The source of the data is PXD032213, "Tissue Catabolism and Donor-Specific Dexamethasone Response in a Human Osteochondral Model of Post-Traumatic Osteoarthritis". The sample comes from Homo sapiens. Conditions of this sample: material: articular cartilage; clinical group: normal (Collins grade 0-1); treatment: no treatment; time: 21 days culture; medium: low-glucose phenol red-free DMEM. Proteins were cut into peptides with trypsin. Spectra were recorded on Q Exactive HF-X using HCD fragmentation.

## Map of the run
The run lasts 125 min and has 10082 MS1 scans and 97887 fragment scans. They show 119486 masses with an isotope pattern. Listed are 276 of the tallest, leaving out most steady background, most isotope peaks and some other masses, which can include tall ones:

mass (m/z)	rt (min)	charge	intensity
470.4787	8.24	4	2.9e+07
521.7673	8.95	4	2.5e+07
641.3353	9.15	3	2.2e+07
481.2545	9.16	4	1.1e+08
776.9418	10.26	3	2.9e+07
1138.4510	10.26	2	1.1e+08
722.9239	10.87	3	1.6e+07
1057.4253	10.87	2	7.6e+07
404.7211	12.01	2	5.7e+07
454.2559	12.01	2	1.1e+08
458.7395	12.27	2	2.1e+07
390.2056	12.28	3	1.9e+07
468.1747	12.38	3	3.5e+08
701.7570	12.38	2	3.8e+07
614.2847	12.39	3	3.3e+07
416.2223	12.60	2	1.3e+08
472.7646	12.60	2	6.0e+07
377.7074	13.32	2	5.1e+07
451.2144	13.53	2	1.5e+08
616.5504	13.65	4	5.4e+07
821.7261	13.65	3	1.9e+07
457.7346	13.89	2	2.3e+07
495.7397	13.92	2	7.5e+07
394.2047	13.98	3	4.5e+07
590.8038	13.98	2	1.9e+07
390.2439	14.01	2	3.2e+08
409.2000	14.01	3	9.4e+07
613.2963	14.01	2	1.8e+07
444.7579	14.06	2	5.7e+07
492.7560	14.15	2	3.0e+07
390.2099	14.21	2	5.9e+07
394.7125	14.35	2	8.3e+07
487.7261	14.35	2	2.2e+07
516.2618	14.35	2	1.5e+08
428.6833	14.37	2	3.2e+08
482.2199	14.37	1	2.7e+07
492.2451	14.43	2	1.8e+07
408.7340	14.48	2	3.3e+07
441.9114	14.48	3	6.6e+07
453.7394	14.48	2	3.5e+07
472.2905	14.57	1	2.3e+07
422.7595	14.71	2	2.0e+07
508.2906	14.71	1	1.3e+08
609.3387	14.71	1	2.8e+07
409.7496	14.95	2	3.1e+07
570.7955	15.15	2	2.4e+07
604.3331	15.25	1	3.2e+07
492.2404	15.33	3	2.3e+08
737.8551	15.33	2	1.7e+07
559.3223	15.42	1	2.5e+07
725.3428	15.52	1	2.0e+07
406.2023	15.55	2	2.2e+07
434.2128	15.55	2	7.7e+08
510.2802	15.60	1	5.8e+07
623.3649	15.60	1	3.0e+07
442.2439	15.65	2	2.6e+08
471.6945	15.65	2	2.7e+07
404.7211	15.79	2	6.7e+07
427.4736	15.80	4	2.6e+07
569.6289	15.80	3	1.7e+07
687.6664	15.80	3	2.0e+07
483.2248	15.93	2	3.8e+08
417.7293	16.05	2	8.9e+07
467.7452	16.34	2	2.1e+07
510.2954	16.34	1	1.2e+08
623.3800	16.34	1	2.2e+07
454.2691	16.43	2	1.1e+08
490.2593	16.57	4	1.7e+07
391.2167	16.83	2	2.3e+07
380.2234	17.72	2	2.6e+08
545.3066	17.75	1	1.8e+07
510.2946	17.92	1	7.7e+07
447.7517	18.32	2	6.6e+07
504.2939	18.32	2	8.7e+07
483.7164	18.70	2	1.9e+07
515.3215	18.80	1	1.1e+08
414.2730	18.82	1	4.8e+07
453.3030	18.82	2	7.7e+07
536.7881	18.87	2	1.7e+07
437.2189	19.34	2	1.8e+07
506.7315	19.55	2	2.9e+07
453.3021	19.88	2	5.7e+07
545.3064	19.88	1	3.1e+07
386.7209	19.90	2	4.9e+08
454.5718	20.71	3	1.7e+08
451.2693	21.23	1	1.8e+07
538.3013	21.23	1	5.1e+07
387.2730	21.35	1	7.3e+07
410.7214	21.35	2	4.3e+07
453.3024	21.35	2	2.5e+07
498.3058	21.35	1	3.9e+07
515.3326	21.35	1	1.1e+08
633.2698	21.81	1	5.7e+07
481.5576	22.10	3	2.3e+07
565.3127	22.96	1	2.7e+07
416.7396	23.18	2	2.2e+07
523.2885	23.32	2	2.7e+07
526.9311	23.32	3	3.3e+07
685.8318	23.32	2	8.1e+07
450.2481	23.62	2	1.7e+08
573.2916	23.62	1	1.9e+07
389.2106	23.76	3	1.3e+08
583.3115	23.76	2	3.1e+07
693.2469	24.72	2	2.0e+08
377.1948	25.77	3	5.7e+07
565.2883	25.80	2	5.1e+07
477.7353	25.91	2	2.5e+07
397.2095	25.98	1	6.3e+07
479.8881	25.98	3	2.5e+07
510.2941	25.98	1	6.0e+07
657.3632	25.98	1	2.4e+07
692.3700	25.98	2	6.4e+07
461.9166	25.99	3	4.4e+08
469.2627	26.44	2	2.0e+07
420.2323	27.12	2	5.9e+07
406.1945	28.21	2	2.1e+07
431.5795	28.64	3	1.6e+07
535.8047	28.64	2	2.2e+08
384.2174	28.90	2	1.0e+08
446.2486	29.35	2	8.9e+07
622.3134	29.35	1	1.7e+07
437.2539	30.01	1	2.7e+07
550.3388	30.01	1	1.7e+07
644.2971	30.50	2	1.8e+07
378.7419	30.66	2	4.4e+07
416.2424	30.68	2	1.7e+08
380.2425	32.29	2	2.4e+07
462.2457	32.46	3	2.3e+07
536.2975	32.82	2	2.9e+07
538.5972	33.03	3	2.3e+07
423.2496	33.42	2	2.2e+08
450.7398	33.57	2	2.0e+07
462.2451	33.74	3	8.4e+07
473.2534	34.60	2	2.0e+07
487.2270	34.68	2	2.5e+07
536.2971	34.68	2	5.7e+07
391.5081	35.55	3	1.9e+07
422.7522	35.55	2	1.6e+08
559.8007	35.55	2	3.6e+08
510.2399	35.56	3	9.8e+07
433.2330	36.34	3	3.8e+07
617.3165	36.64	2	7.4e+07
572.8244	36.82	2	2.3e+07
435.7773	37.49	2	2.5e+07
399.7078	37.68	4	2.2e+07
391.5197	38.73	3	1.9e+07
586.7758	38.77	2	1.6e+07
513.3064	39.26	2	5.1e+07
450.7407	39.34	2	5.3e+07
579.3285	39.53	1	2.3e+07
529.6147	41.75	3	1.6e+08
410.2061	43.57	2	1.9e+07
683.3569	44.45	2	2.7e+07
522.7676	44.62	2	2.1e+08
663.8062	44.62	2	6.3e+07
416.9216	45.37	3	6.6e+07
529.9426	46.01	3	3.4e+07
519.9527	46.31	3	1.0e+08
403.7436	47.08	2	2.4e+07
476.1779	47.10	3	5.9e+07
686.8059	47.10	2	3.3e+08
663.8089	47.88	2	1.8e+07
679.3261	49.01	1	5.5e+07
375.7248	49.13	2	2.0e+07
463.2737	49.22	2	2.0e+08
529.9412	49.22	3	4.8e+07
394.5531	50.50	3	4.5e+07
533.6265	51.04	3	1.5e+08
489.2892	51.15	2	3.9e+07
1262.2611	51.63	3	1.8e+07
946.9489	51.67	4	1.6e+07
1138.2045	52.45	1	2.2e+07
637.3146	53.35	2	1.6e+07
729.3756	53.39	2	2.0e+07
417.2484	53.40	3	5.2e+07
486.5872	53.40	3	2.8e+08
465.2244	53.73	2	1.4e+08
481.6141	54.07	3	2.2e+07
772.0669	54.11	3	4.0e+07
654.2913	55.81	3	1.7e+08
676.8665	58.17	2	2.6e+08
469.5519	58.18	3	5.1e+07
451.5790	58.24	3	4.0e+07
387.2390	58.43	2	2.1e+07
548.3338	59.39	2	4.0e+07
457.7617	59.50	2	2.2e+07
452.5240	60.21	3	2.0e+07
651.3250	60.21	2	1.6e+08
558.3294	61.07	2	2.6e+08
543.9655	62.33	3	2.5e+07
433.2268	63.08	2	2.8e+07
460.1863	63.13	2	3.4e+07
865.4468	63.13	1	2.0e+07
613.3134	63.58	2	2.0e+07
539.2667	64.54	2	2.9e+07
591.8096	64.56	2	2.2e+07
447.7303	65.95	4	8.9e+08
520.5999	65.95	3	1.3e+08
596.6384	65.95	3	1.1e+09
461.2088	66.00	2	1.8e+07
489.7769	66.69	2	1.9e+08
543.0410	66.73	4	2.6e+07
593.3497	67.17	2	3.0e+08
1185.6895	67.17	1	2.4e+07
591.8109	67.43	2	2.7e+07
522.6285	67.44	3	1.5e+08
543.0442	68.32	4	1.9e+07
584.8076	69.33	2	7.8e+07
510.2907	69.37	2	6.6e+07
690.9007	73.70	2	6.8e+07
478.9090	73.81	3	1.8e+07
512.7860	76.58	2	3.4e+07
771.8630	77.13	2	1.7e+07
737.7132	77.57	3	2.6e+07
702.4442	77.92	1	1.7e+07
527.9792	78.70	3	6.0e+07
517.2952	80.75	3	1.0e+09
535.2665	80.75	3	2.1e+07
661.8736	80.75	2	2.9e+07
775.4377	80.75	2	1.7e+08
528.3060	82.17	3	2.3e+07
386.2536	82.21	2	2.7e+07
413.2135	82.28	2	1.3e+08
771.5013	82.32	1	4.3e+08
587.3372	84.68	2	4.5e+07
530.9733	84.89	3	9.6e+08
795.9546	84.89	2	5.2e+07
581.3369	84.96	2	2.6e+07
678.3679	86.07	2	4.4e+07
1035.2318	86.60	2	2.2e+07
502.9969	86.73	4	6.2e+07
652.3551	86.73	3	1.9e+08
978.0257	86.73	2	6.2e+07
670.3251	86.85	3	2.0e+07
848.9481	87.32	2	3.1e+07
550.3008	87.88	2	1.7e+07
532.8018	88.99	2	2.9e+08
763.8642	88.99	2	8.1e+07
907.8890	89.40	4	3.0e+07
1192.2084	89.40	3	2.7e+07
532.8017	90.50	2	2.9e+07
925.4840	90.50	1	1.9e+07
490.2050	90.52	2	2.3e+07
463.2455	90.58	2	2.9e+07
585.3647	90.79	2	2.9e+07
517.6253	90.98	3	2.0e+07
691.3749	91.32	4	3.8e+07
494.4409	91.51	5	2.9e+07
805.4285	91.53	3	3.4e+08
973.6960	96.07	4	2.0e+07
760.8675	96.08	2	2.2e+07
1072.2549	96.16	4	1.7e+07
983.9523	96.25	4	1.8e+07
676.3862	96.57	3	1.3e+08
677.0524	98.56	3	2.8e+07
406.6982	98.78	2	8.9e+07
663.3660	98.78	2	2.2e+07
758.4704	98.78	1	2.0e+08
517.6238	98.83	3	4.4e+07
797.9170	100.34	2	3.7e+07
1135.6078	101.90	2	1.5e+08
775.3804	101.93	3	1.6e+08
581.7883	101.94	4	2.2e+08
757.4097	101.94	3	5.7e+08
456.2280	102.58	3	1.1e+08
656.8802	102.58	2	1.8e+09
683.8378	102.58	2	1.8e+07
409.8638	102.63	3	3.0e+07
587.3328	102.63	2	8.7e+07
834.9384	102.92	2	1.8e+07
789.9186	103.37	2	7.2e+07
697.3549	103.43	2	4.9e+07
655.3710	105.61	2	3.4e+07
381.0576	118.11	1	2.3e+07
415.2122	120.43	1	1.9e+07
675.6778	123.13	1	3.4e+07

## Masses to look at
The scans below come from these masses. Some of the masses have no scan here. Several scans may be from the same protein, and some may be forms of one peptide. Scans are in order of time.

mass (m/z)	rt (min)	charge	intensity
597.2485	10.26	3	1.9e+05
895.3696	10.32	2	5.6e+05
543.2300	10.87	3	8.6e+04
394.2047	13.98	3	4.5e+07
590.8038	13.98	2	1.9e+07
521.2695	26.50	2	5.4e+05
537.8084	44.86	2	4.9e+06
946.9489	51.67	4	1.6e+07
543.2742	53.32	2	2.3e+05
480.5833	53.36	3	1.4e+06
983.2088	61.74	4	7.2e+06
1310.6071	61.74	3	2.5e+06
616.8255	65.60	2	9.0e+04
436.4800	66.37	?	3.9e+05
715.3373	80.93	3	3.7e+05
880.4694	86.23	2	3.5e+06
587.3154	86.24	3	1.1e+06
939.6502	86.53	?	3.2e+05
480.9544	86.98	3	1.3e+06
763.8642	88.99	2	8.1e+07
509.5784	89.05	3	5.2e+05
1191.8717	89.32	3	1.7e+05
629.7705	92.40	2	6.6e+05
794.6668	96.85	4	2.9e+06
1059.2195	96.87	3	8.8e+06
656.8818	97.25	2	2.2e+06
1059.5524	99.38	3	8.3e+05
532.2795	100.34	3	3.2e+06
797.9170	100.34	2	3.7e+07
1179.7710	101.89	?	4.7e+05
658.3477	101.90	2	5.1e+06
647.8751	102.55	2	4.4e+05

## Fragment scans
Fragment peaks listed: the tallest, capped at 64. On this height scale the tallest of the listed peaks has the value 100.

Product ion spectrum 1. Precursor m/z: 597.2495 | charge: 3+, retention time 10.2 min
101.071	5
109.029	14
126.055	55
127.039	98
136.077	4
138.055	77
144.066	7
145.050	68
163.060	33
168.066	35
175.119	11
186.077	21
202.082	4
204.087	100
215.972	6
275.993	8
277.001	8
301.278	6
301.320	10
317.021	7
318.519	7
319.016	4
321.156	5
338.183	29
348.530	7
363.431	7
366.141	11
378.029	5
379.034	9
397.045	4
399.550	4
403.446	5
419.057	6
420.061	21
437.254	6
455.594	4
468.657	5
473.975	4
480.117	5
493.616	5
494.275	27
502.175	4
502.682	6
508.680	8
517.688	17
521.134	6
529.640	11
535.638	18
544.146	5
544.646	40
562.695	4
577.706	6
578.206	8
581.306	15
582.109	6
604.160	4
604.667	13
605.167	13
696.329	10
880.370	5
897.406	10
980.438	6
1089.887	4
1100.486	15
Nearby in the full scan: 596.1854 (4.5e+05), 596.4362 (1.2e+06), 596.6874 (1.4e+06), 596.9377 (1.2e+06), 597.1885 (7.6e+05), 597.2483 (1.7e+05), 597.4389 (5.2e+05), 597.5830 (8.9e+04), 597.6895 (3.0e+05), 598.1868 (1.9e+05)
Annotation:
ion	m/z
imm(Y)	136.077
HexNAc fragment oxonium	138.055
HexNAc fragment oxonium	144.066
HexNAc-2H2O oxonium	168.066
y1	175.119
HexNAc-H2O oxonium	186.077
b2	202.082
HexNAc oxonium	204.087
y2-NH3	321.156
y2	338.183
HexHexNAc oxonium	366.141
y3	437.254
y4	494.275
y5	581.306
y6	696.329
Y0	897.406
Y1	1100.486
Top candidate: SN(+892.32)DSGVYR, 0.90
From: Aggrecan core protein (ACAN, P16112)

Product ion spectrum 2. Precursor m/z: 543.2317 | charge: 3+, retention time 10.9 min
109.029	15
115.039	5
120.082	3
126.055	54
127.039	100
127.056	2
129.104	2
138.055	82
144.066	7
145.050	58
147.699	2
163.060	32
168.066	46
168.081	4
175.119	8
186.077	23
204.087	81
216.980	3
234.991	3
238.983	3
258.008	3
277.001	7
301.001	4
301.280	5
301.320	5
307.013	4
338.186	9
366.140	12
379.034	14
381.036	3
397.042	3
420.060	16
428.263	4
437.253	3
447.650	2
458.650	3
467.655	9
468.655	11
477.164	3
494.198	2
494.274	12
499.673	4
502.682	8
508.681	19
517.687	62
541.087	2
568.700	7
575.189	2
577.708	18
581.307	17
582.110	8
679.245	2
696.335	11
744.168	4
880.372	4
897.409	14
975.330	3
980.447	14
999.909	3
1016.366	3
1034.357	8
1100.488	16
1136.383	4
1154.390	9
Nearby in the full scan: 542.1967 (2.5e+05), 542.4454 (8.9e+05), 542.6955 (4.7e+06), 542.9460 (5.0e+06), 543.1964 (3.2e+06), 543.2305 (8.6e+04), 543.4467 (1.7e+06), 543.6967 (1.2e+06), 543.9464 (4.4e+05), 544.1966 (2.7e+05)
Annotation:
ion	m/z
HexNAc fragment oxonium	138.055
HexNAc fragment oxonium	144.066
HexNAc-2H2O oxonium	168.066
y1	175.119
HexNAc-H2O oxonium	186.077
HexNAc oxonium	204.087
y2	338.186
HexHexNAc oxonium	366.140
y3	437.253
y4	494.274
y5	581.307
y6	696.335
Y0	897.409
Y1	1100.488
Top candidate: SN(+730.26)DSGVYR, 0.90
From: Aggrecan core protein (ACAN, P16112)

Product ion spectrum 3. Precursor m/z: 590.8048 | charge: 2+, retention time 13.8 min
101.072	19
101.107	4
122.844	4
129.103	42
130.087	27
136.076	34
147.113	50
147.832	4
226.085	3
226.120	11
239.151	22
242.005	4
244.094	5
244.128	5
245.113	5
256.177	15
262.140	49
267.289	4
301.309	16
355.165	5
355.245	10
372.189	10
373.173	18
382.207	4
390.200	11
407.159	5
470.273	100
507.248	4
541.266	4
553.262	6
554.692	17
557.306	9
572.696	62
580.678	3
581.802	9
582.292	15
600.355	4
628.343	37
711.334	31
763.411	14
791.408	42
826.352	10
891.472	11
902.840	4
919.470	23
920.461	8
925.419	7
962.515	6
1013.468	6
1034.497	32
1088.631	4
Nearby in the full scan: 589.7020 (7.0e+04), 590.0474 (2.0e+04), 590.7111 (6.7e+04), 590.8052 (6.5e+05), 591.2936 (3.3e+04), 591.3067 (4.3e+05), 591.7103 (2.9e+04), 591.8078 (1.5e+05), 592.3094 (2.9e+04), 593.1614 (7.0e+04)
Annotation:
ion	m/z
imm(Q)	101.072
imm(K)	101.107
y1-H2O	129.103
y1-NH3	130.087
imm(Y)	136.076
y1	147.113
b2-NH3	239.151
internal-QD	244.094
y2-H2O	244.128
y2-NH3	245.113
b2	256.177
y2	262.140
b3	355.245
y3-H2O	372.189
y3-NH3	373.173
y3	390.200
internal-YQD	407.159
b4	470.273
y9^2	541.266
y4	553.262
b5	557.306
precursor-H2O^2	581.802
precursor-NH3^2	582.292
b6	628.343
y6	711.334
a7	763.411
b7	791.408
y7	826.352
a8	891.472
b8	919.470
y8	925.419
b9	1034.497
Top candidate: VRVN(+0.98)SAYQDK, 0.99
From: Aggrecan core protein (ACAN, P16112)

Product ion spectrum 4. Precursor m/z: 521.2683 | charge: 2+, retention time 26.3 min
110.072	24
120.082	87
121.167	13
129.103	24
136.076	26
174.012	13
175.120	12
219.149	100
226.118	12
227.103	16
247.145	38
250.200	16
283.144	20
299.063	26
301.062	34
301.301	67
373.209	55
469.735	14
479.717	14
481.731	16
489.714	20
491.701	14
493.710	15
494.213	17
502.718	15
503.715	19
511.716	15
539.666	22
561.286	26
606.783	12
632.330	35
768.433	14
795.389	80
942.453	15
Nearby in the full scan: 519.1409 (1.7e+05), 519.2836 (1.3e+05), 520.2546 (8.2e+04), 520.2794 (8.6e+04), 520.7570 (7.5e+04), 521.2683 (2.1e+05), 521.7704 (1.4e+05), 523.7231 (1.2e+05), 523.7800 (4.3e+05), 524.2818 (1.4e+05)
Annotation:
ion	m/z
imm(F)	120.082
y1-H2O	129.103
imm(Y)	136.076
a2	219.149
internal-PE	227.103
b2	247.145
y3	373.209
y5	561.286
y6	632.330
y7	795.389
y8	942.453
Top candidate: VFYATSPEK, 0.99
From: Aggrecan core protein (ACAN, P16112)

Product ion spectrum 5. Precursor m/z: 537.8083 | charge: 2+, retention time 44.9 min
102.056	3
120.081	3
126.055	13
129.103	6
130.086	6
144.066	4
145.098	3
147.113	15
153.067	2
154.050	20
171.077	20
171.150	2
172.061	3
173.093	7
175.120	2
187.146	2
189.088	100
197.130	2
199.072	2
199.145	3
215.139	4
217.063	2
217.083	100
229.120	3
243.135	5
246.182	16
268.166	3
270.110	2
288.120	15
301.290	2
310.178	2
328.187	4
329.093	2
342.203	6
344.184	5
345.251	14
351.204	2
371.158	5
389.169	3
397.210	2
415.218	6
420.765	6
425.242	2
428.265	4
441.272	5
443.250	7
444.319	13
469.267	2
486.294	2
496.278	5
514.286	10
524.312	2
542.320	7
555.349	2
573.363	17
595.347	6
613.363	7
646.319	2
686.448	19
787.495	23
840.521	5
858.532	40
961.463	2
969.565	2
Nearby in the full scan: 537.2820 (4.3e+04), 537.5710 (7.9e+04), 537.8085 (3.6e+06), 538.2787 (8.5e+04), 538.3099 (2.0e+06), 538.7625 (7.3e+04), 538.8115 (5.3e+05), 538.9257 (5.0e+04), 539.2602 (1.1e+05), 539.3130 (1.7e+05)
Annotation:
ion	m/z
imm(E)	102.056
y1-H2O	129.103
y1-NH3	130.086
internal-AT-CO	145.098
y1	147.113
internal-VV-CO	171.150
internal-AT	173.093
internal-TL-CO	187.146
a2	189.088
internal-TL-H2O	197.130
b2-H2O	199.072
internal-VV	199.145
internal-TL	215.139
b2	217.083
internal-EV	229.120
internal-LE	243.135
y2	246.182
b3-H2O	270.110
b3	288.120
internal-EVV-H2O	310.178
internal-EVV	328.187
internal-LEV	342.203
internal-TLE	344.184
y3	345.251
b4-H2O	371.158
b4	389.169
internal-EATL	415.218
y8-H2O^2	420.765
internal-LEVV	441.272
internal-TLEV	443.250
y4	444.319
y5-H2O	555.349
y5	573.363
y6	686.448
y7	787.495
y8-H2O	840.521
y8	858.532
y9-H2O	969.565
Top candidate: SEATLEVVVK, 0.99
From: Aggrecan core protein (ACAN, P16112)

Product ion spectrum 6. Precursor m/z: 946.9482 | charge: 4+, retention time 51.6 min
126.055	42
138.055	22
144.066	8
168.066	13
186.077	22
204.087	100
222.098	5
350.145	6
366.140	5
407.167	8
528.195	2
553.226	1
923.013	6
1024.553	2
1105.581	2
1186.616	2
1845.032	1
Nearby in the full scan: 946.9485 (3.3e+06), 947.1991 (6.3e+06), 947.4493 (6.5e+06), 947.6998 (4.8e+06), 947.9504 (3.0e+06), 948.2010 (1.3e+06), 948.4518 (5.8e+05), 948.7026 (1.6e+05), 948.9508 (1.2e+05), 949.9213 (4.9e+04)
Annotation: nothing assigned
Top candidate: not identified

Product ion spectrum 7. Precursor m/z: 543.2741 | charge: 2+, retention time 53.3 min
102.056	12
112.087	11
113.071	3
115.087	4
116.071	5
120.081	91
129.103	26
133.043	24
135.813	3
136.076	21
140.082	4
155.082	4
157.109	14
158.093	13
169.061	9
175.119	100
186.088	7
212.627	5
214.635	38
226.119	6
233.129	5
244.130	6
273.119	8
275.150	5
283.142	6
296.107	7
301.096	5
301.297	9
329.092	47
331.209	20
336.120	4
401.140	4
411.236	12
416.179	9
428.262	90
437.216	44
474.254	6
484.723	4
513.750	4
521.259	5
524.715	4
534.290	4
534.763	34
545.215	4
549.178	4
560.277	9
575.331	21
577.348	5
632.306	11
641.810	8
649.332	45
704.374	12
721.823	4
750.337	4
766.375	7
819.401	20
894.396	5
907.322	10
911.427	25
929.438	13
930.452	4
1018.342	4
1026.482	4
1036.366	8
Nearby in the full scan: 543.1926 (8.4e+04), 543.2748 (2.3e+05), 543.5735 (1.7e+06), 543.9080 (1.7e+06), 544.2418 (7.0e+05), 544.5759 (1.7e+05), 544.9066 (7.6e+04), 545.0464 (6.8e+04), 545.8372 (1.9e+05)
Annotation:
ion	m/z
imm(R-NH3)	112.087
imm(F)	120.081
imm(Y)	136.076
y1-H2O	157.109
y1-NH3	158.093
y1	175.119
y2-NH3	273.119
y3	437.216
precursor-NH3^2	534.763
b5-NH3	632.306
b5	649.332
y6	766.375
b7-NH3	894.396
b7	911.427
y7	929.438
Top candidate: RYTLDFDR, 0.98
From: Aggrecan core protein (ACAN, P16112)

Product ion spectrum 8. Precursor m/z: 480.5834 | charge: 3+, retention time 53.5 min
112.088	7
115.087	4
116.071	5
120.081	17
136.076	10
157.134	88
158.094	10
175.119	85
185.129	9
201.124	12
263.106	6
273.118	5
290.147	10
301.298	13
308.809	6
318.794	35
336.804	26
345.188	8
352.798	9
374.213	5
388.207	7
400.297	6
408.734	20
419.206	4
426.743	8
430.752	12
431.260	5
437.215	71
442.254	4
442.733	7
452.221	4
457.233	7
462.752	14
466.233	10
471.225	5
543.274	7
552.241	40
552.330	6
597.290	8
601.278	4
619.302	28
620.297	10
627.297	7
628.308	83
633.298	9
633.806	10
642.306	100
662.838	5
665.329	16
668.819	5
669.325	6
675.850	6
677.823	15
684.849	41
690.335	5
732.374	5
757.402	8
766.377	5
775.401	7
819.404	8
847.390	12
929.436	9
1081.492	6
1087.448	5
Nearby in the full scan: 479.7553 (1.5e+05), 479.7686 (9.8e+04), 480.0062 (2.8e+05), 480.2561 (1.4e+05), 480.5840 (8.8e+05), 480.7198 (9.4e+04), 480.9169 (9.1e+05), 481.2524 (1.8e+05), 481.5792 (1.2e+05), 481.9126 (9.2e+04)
Against scan 7, the neutral mass is about 354.19 Da heavier. The peaks in common include that scan's y1, y3, y6 and y7.
Annotation:
ion	m/z
imm(R-NH3)	112.088
imm(F)	120.081
imm(Y)	136.076
a2	157.134
y1-NH3	158.094
y1	175.119
b2	185.129
internal-IS	201.124
internal-DF	263.106
y2-NH3	273.118
y2	290.147
b7^2	388.207
y3-H2O	419.206
y3	437.215
y8^2	543.274
y4	552.241
y10-H2O^2	619.302
y10^2	628.308
y5	665.329
y11-H2O^2	675.850
y11^2	684.849
b7-H2O	757.402
y6	766.377
y7	929.436
Top candidate: AIST(-18.01)RYTLDFDR, 0.55; else AIS(-18.01)TRYTLDFDR, 0.30
The peaks do not settle the modification site.
From: Aggrecan core protein (ACAN, P16112)

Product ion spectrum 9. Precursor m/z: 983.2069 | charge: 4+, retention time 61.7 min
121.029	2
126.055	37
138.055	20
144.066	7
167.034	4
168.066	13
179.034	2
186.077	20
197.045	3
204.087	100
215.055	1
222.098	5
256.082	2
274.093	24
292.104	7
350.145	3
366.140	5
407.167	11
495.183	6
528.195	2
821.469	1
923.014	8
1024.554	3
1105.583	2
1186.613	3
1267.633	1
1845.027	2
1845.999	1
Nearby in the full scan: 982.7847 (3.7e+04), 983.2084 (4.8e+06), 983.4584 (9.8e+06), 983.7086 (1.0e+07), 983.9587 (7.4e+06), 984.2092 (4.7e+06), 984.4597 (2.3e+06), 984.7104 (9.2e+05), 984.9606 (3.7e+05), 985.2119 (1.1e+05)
Annotation: nothing assigned
Top candidate: none found

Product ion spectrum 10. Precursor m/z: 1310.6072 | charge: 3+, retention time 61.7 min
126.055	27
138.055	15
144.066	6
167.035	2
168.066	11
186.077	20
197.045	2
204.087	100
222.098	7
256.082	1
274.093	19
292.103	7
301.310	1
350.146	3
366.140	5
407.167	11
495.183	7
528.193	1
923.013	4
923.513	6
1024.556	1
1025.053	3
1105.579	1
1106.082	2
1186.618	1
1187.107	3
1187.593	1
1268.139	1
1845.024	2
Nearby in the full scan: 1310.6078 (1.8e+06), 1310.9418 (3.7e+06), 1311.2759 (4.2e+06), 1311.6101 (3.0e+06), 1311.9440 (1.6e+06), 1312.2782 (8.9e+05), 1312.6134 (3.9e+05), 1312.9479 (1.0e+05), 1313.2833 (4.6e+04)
Annotation: nothing assigned
Top candidate: not identified

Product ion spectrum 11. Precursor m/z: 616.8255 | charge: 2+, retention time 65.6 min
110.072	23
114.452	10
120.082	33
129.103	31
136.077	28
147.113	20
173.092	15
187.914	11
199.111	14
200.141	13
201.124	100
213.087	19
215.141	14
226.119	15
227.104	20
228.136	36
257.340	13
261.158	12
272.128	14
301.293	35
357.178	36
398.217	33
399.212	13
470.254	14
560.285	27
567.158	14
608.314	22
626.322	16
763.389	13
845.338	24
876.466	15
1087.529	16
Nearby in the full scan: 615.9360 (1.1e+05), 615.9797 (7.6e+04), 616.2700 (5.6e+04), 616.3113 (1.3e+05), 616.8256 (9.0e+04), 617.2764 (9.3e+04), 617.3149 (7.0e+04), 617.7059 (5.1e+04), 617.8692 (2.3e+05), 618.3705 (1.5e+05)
Annotation:
ion	m/z
imm(H)	110.072
y1-H2O	129.103
y1	147.113
a2	200.141
b2	228.136
y2	261.158
b3	357.178
y3	398.217
y9^2	560.285
precursor-NH3^2	608.314
y5	626.322
y6	763.389
y7	876.466
Top candidate: LNELHLDHNK, 0.99
From: Biglycan (BGN, P21810)

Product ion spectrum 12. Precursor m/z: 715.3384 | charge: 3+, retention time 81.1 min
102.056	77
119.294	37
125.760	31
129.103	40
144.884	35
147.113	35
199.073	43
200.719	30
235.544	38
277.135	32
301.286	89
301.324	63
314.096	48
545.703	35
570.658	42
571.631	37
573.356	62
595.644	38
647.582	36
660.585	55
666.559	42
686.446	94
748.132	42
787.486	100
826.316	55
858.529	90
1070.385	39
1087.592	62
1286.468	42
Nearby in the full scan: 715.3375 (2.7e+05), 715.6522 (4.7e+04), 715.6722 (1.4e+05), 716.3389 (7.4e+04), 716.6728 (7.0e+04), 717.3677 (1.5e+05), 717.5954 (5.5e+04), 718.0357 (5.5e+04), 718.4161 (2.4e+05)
Annotation:
ion	m/z
imm(E)	102.056
y1-H2O	129.103
y1	147.113
y5	573.356
y6	686.446
y7	787.486
b7	826.316
y8	858.529
b9	1070.385
b11	1286.468
Top candidate: C(+39.99)EVM(+15.99)HGIEDSEATLEVVVK, 0.35
From: Aggrecan core protein (ACAN, P16112), if the peptide is right

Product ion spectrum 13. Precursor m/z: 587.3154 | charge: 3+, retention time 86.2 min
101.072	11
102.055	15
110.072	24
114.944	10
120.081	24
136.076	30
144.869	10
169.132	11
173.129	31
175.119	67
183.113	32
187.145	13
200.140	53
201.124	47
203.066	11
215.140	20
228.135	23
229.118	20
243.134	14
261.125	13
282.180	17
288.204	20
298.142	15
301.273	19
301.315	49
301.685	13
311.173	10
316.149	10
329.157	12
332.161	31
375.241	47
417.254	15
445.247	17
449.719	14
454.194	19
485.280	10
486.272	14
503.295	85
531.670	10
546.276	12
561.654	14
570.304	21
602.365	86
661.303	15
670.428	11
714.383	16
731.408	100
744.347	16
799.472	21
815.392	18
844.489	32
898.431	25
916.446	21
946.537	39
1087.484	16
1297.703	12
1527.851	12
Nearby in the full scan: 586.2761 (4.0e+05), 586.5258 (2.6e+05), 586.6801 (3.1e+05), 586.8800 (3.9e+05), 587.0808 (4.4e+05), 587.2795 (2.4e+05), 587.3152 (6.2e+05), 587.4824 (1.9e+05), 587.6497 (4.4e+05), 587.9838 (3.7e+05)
Annotation:
ion	m/z
imm(Q)	101.072
imm(E)	102.055
imm(Y)	136.076
internal-SL-CO	173.129
y1	175.119
internal-SL-H2O	183.113
internal-TL-CO	187.145
internal-VQ-CO	200.140
internal-SL	201.124
internal-SD	203.066
internal-TL	215.140
internal-VQ	228.135
internal-EV	229.118
internal-LE	243.134
b2	261.125
internal-PAI	282.180
y2	288.204
y5^2	301.685
b3	332.161
y3	375.241
a4	417.254
b4	445.247
y4-H2O	485.280
y4-NH3	486.272
y4	503.295
y5	602.365
y6-NH3	714.383
y6	731.408
b8	815.392
y7	844.489
b9-H2O	898.431
b9	916.446
Top candidate: YPAIPSDATLEVQSLR, 0.99
From: Aggrecan core protein (ACAN, P16112)

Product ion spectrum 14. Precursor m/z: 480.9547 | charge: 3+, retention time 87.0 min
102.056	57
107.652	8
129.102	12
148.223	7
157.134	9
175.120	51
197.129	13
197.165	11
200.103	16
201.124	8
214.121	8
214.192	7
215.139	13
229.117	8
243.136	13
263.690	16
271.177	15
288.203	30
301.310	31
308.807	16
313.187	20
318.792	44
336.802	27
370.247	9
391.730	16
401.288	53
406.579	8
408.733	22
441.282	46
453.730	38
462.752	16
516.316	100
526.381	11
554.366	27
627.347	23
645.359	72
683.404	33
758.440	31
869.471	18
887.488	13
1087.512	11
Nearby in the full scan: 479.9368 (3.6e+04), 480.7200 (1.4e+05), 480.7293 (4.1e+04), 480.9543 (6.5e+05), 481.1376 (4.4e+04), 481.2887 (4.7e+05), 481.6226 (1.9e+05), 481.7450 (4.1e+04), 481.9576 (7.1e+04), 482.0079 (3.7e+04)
Annotation:
ion	m/z
imm(E)	102.056
y1	175.120
internal-QA	200.103
internal-DL-CO	201.124
a2	214.192
internal-IE-CO	215.139
internal-DL	229.117
internal-IE	243.136
y2-NH3	271.177
y2	288.203
internal-IQA	313.187
b3	370.247
y3	401.288
b4	441.282
y4	516.316
b5	554.366
y5-H2O	627.347
y5	645.359
b6	683.404
y6	758.440
y7-H2O	869.471
y7	887.488
Top candidate: KIQAIELEDLLR, 0.99
From: Biglycan (BGN, P21810)

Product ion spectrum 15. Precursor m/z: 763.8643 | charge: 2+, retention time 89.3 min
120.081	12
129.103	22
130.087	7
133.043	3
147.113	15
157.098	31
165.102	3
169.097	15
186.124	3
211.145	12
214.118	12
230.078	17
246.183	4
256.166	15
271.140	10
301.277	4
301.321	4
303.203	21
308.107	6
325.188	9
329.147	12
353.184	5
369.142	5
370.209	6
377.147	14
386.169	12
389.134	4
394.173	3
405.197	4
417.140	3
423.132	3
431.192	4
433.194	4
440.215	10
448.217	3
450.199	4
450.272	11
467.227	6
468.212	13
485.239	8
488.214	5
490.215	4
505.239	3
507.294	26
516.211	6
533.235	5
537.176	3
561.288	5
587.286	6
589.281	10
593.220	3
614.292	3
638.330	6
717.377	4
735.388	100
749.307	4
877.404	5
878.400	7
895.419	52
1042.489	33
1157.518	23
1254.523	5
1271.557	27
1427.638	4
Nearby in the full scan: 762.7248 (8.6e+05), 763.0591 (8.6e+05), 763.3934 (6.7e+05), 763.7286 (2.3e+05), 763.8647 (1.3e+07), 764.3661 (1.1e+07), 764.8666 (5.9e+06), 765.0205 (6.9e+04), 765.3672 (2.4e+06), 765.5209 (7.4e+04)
Annotation:
ion	m/z
imm(F)	120.081
a2	129.103
y1-NH3	130.087
imm(C(cam))	133.043
y1	147.113
b2	157.098
internal-VN-CO	186.124
internal-VN	214.118
internal-ND	230.078
y2	246.183
b3	256.166
internal-GVN	271.140
y3	303.203
internal-FC(+57.02)	308.107
internal-VND	329.147
b4-NH3	353.184
b4	370.209
internal-NDF	377.147
internal-GVND	386.169
internal-C(+57.02)PM	389.134
internal-DFC(+57.02)	423.132
internal-PMGF	433.194
y8^2	448.217
y4	450.272
b5-H2O	467.227
b5-NH3	468.212
b5	485.239
internal-PMGFG	490.215
y5	507.294
internal-NDFC(+57.02)	537.176
internal-PMGFGV	589.281
b6-H2O	614.292
y6	638.330
y7	735.388
y8-NH3	878.400
y8	895.419
y9	1042.489
y10	1157.518
y11-NH3	1254.523
y11	1271.557
y13	1427.638
Top candidate: VGVNDFC(+57.02)PMGFGVK, 0.99
From: Biglycan (BGN, P21810)

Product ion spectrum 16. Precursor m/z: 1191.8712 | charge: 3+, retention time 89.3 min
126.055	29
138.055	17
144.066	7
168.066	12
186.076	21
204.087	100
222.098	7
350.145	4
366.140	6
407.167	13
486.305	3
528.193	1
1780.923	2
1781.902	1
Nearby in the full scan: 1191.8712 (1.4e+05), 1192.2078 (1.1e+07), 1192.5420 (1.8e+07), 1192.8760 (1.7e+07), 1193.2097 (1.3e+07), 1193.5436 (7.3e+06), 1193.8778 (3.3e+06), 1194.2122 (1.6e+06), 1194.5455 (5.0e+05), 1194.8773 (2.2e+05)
Annotation: nothing assigned
Top candidate: no reliable match

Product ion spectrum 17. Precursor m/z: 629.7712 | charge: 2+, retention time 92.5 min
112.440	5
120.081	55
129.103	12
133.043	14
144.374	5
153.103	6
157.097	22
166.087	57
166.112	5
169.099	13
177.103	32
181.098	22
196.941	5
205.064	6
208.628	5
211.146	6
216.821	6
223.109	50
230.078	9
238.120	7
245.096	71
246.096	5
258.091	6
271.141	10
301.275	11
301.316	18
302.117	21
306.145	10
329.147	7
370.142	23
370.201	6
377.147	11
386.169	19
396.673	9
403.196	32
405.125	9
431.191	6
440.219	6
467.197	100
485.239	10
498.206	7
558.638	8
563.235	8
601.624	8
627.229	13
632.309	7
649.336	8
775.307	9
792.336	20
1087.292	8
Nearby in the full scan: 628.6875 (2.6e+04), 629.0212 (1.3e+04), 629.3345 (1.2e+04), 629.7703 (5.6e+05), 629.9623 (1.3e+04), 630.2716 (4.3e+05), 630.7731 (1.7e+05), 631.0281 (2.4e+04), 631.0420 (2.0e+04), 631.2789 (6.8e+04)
Relative to scan 15, this peptide measures about 268.19 Da lighter. Recurring here: scan 15's b2 and b5. Shifted by that mass: that scan's y6 to 370.142 (y3 here), y7 to 467.197 (y4 here), y8 to 627.229 (y5 here).
Annotation:
ion	m/z
imm(F)	120.081
a2	129.103
imm(C(cam))	133.043
b2	157.097
y1	166.087
internal-M(+15.99)G	205.064
y2	223.109
internal-ND	230.078
internal-PM(+15.99)	245.096
internal-C(+57.02)P	258.091
internal-GVN	271.141
internal-PM(+15.99)G	302.117
y3-CH4SO	306.145
internal-VND	329.147
y3	370.142
internal-NDF	377.147
internal-GVND	386.169
y4-CH4SO	403.196
internal-C(+57.02)PM(+15.99)	405.125
y4	467.197
b5	485.239
y5	627.229
b6	632.309
b7-NH3	775.307
b7	792.336
Top candidate: VGVNDFC(+57.02)PM(+15.99)GF, 0.85; else VGVNDFC(+57.02)P(+15.99)MGF, 0.15
The peaks do not settle the modification site.
From: Biglycan (BGN, P21810)

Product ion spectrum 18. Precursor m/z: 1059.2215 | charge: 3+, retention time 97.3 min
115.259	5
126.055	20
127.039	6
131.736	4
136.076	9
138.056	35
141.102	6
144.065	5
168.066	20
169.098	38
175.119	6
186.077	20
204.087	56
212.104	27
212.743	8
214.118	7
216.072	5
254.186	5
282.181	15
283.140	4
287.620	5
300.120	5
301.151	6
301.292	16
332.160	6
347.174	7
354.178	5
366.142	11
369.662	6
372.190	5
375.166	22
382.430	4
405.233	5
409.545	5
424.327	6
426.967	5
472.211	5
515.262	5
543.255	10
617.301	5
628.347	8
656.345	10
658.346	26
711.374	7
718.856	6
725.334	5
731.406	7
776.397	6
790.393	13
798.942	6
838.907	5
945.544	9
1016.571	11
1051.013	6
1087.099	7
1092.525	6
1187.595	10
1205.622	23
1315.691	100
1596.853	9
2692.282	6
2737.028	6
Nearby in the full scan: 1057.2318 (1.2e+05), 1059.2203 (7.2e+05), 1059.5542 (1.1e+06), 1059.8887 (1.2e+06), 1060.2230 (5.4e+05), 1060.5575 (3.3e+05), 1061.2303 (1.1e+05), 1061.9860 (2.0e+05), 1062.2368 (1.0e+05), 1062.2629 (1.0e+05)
Annotation:
ion	m/z
imm(Y)	136.076
y1	175.119
b2	214.118
internal-PAI	282.181
b3-H2O	283.140
internal-PSD	300.120
b3	301.151
internal-YPA	332.160
b4-H2O	354.178
b4	372.190
internal-PNY	375.166
internal-PNYPA	543.255
internal-PNYPAI	656.345
y12^2	658.346
y6	731.406
b14^2	790.393
y15^2	798.942
b15^2	838.907
y8	945.544
y9	1016.571
b10	1092.525
b11-H2O	1187.595
b11	1205.622
y12	1315.691
y15	1596.853
Top candidate: VNSAYQDKVSLPNYPAIPSDATLEVQSLR, 0.90
From: Aggrecan core protein (ACAN, P16112)

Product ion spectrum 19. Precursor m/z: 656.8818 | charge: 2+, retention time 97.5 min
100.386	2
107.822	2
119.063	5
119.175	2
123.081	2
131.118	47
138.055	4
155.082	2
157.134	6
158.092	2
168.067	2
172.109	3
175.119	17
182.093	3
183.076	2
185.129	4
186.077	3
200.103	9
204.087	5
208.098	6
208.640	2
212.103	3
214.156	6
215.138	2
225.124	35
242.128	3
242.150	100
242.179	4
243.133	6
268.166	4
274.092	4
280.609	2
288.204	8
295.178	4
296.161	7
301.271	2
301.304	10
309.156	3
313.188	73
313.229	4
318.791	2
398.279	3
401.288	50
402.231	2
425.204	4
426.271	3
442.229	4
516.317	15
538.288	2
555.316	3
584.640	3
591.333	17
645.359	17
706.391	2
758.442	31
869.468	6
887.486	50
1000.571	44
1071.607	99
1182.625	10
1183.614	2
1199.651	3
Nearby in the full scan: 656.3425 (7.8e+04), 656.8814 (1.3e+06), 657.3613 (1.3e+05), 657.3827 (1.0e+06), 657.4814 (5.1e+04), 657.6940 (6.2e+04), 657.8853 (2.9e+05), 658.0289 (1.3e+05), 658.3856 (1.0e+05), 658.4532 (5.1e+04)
Compared with scan 14, this peptide measures about 128.09 Da lighter. Shared peaks include scan 14's y1, y2, y3, y4, y5, y6 and y7. Shifted by that mass: scan 14's b3 to 242.150 (b2 here), b4 to 313.188 (b3 here), b5 to 426.271 (b4 here), b6 to 555.316 (b5 here).
Annotation:
ion	m/z
internal-AI-CO	157.134
y1-NH3	158.092
internal-QA-CO	172.109
y1	175.119
internal-AI	185.129
internal-QA	200.103
a2	214.156
internal-IE-CO	215.138
b2-NH3	225.124
b2	242.150
internal-IE	243.133
y2	288.204
b3-H2O	295.178
b3-NH3	296.161
b3	313.188
a4	398.279
y3	401.288
b4	426.271
internal-QAIE	442.229
y4	516.317
b5-NH3	538.288
b5	555.316
y10-H2O^2	591.333
y5	645.359
y6	758.442
y7-H2O	869.468
y7	887.486
y8	1000.571
y9	1071.607
Top candidate: IQAIELEDLLR, 0.99
From: Biglycan (BGN, P21810)

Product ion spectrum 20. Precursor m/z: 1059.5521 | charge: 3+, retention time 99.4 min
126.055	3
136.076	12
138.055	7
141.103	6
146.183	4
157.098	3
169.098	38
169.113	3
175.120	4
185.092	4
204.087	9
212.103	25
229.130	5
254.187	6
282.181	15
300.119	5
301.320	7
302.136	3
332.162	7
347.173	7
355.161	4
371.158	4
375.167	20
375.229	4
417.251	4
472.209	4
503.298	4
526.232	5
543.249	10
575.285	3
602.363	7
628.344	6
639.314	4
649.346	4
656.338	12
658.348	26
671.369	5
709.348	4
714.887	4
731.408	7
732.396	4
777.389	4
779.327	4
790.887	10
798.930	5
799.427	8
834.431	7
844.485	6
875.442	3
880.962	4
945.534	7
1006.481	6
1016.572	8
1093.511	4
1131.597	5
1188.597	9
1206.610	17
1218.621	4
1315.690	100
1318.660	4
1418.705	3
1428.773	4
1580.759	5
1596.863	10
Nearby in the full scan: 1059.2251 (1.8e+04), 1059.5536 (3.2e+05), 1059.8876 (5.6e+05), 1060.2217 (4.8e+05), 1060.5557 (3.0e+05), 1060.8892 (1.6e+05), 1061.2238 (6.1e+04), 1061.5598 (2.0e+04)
Against scan 18, this peptide measures about 0.99 Da heavier. Recurring here: scan 18's y1, y6, y8, y9, y12, y12^2, y15 and y15^2. Moved by the same mass, divided by the ion's charge: that scan's b3 to 302.136, b10 to 1093.511, b11 to 1206.610, b14^2 to 790.887.
Annotation:
ion	m/z
imm(Y)	136.076
internal-PA-CO	141.103
internal-PS-CO	157.098
internal-PA	169.098
y1	175.120
internal-PS	185.092
internal-PN	212.103
internal-PAI	282.181
internal-PSD	300.119
b3	302.136
internal-YPA	332.162
b4-H2O	355.161
internal-PSDA	371.158
internal-PNY	375.167
y3	375.229
y4	503.298
y5	602.363
y12-H2O^2	649.346
internal-PNYPAI	656.338
y12^2	658.348
b13^2	709.348
y13^2	714.887
y6	731.408
b7	779.327
b14^2	790.887
y15^2	798.930
y15^2 13C	799.427
y7	844.485
y8	945.534
b9	1006.481
y9	1016.572
b10	1093.511
y10	1131.597
b11-H2O	1188.597
b11	1206.610
y11	1218.621
y12	1315.690
y13	1428.773
b14	1580.759
y15	1596.863
Top candidate: VN(+0.98)SAYQDKVSLPNYPAIPSDATLEVQSLR, 0.95
From: Aggrecan core protein (ACAN, P16112)

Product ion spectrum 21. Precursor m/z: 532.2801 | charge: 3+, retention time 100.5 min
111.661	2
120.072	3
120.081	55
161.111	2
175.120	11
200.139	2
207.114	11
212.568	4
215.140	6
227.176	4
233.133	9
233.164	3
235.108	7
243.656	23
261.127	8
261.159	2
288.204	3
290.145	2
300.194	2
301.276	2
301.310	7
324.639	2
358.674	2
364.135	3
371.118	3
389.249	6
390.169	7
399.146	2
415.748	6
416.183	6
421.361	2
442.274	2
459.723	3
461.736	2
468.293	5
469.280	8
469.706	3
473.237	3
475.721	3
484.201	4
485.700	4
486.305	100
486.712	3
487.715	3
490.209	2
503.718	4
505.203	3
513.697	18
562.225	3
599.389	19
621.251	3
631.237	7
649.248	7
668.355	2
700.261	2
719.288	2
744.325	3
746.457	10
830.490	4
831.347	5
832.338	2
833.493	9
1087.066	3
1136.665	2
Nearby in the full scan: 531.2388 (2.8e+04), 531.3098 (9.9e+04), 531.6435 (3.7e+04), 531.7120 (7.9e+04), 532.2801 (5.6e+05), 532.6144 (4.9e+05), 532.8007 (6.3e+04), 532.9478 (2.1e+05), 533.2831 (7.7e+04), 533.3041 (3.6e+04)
Annotation:
ion	m/z
imm(F)	120.081
y1	175.120
internal-SF-CO	207.114
internal-TL	215.140
a2	233.133
internal-FL-CO	233.164
internal-SF	235.108
y4^2	243.656
b2	261.127
internal-FL	261.159
y2	288.204
y5^2	300.194
y3	389.249
b3	390.169
y4-H2O	468.293
y4-NH3	469.280
y4	486.305
b4	505.203
b5	562.225
y5	599.389
b6-H2O	631.237
b6	649.248
b7-H2O	744.325
y6	746.457
b8-H2O	831.347
b8-NH3	832.338
y7	833.493
Top candidate: M(+15.99)IEN(+0.98)GSLSFLPTLR, 0.98
From: Biglycan (BGN, P21810)

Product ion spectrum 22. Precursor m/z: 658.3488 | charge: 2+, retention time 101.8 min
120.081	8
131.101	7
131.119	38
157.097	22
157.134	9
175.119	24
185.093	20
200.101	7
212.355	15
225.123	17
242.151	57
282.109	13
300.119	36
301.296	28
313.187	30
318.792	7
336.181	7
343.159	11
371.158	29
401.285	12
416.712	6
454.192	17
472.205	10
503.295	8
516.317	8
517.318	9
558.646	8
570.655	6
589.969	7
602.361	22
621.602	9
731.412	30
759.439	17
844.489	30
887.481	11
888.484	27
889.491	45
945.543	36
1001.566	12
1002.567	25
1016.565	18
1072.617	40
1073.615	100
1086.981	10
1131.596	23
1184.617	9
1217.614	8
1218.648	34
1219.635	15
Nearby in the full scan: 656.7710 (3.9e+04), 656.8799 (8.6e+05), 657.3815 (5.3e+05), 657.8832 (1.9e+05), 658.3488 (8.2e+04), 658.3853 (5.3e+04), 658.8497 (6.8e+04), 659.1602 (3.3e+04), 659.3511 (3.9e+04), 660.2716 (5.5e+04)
Relative to scan 13, this peptide measures about 444.24 Da lighter. The peaks in common include that scan's y1, y4, y5, y6 and y7. Shifted by that mass: that scan's b8 to 371.158 (b4 here), b9 to 472.205 (b5 here).
Annotation:
ion	m/z
a2	157.097
y1	175.119
b2	185.093
b3-H2O	282.109
b3	300.119
a4	343.159
b4	371.158
b5-H2O	454.192
b5	472.205
y4	503.295
y5	602.361
y6	731.412
y7	844.489
y8	945.543
y9	1016.565
y10	1131.596
y11	1218.648
Top candidate: PSDATLEVQSLR, 0.99
From: Aggrecan core protein (ACAN, P16112)

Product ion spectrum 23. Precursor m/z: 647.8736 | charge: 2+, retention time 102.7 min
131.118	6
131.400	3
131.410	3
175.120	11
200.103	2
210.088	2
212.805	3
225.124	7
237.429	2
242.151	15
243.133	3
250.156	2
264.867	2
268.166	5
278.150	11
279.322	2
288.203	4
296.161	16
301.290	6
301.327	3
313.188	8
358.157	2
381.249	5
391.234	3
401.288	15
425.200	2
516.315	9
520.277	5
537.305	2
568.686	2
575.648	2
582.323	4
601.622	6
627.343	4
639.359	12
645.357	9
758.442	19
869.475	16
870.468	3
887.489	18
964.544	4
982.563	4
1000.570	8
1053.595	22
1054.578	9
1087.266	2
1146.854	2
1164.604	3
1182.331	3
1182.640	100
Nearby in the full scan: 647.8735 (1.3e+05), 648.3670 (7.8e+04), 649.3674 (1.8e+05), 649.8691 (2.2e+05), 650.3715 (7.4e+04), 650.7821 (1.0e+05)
Relative to scan 19, this peptide measures about 18.02 Da lighter. The peaks in common include that scan's b2, b3, y1, y2, y3, y4, y5 and y6. Moved by the same mass: scan 19's b5 to 537.305, y7 to 869.475, y8 to 982.563, y9 to 1053.595.
Annotation:
ion	m/z
y1	175.120
internal-QA	200.103
b2-NH3	225.124
b2	242.151
internal-LE	243.133
y2	288.203
b3-NH3	296.161
b3	313.188
y3	401.288
y4	516.315
b5-NH3	520.277
b5	537.305
y10-H2O^2	582.323
y5-H2O	627.343
precursor-NH3^2	639.359
y5	645.357
y6	758.442
y7	869.475
y8-H2O	964.544
y8	982.563
y9	1053.595
Top candidate: IQAIE(-18.01)LEDLLR, 0.60
From: Biglycan (BGN, P21810), if the peptide is right

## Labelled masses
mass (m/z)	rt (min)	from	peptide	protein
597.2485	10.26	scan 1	SN(+892.32)DSGVYR	ACAN
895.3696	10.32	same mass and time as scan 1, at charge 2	SN(+892.32)DSGVYR	ACAN
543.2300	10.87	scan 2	SN(+730.26)DSGVYR	ACAN
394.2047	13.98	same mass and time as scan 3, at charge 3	VRVN(+0.98)SAYQDK	ACAN
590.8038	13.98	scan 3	VRVN(+0.98)SAYQDK	ACAN
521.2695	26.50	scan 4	VFYATSPEK	ACAN
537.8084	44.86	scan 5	SEATLEVVVK	ACAN
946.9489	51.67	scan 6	no label	-
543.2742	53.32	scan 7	RYTLDFDR	ACAN
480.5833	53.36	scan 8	AIST(-18.01)RYTLDFDR (site uncertain)	ACAN
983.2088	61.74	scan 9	no label	-
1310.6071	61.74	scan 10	no label	-
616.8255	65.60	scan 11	LNELHLDHNK	BGN
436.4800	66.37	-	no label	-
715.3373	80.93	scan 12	C(+39.99)EVM(+15.99)HGIEDSEATLEVVVK (only a guess)	ACAN, if the peptide is right
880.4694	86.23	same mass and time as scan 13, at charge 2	YPAIPSDATLEVQSLR	ACAN
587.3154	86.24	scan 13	YPAIPSDATLEVQSLR	ACAN
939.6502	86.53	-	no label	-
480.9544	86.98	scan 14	KIQAIELEDLLR	BGN
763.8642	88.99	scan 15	VGVNDFC(+57.02)PMGFGVK	BGN
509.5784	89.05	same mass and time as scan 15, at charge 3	VGVNDFC(+57.02)PMGFGVK	BGN
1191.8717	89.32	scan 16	no label	-
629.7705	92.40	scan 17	VGVNDFC(+57.02)PM(+15.99)GF (site uncertain)	BGN
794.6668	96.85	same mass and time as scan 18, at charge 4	VNSAYQDKVSLPNYPAIPSDATLEVQSLR	ACAN
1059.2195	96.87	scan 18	VNSAYQDKVSLPNYPAIPSDATLEVQSLR	ACAN
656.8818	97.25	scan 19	IQAIELEDLLR	BGN
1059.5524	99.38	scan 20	VN(+0.98)SAYQDKVSLPNYPAIPSDATLEVQSLR	ACAN
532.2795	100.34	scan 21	M(+15.99)IEN(+0.98)GSLSFLPTLR	BGN
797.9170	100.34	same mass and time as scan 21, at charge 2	M(+15.99)IEN(+0.98)GSLSFLPTLR	BGN
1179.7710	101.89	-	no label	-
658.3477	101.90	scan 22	PSDATLEVQSLR	ACAN
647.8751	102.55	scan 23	IQAIE(-18.01)LEDLLR (uncertain)	BGN, if the peptide is right

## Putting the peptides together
- Scans 1, 2, 3, 4, 5, 7, 8, 13, 18, 20 and 22: 9 peptides of Aggrecan core protein (ACAN, P16112). These scans cover residues 94-132, 142-151, 159-170 and 255-263 of its 2530 residues. Scan 12 may belong here too.
- Scans 11, 14, 15, 17, 19 and 21: 6 peptides of Biglycan (BGN, P21810). These scans cover residues 231-251, 267-280 and 315-328 of its 368 residues. Scan 23 may belong here too.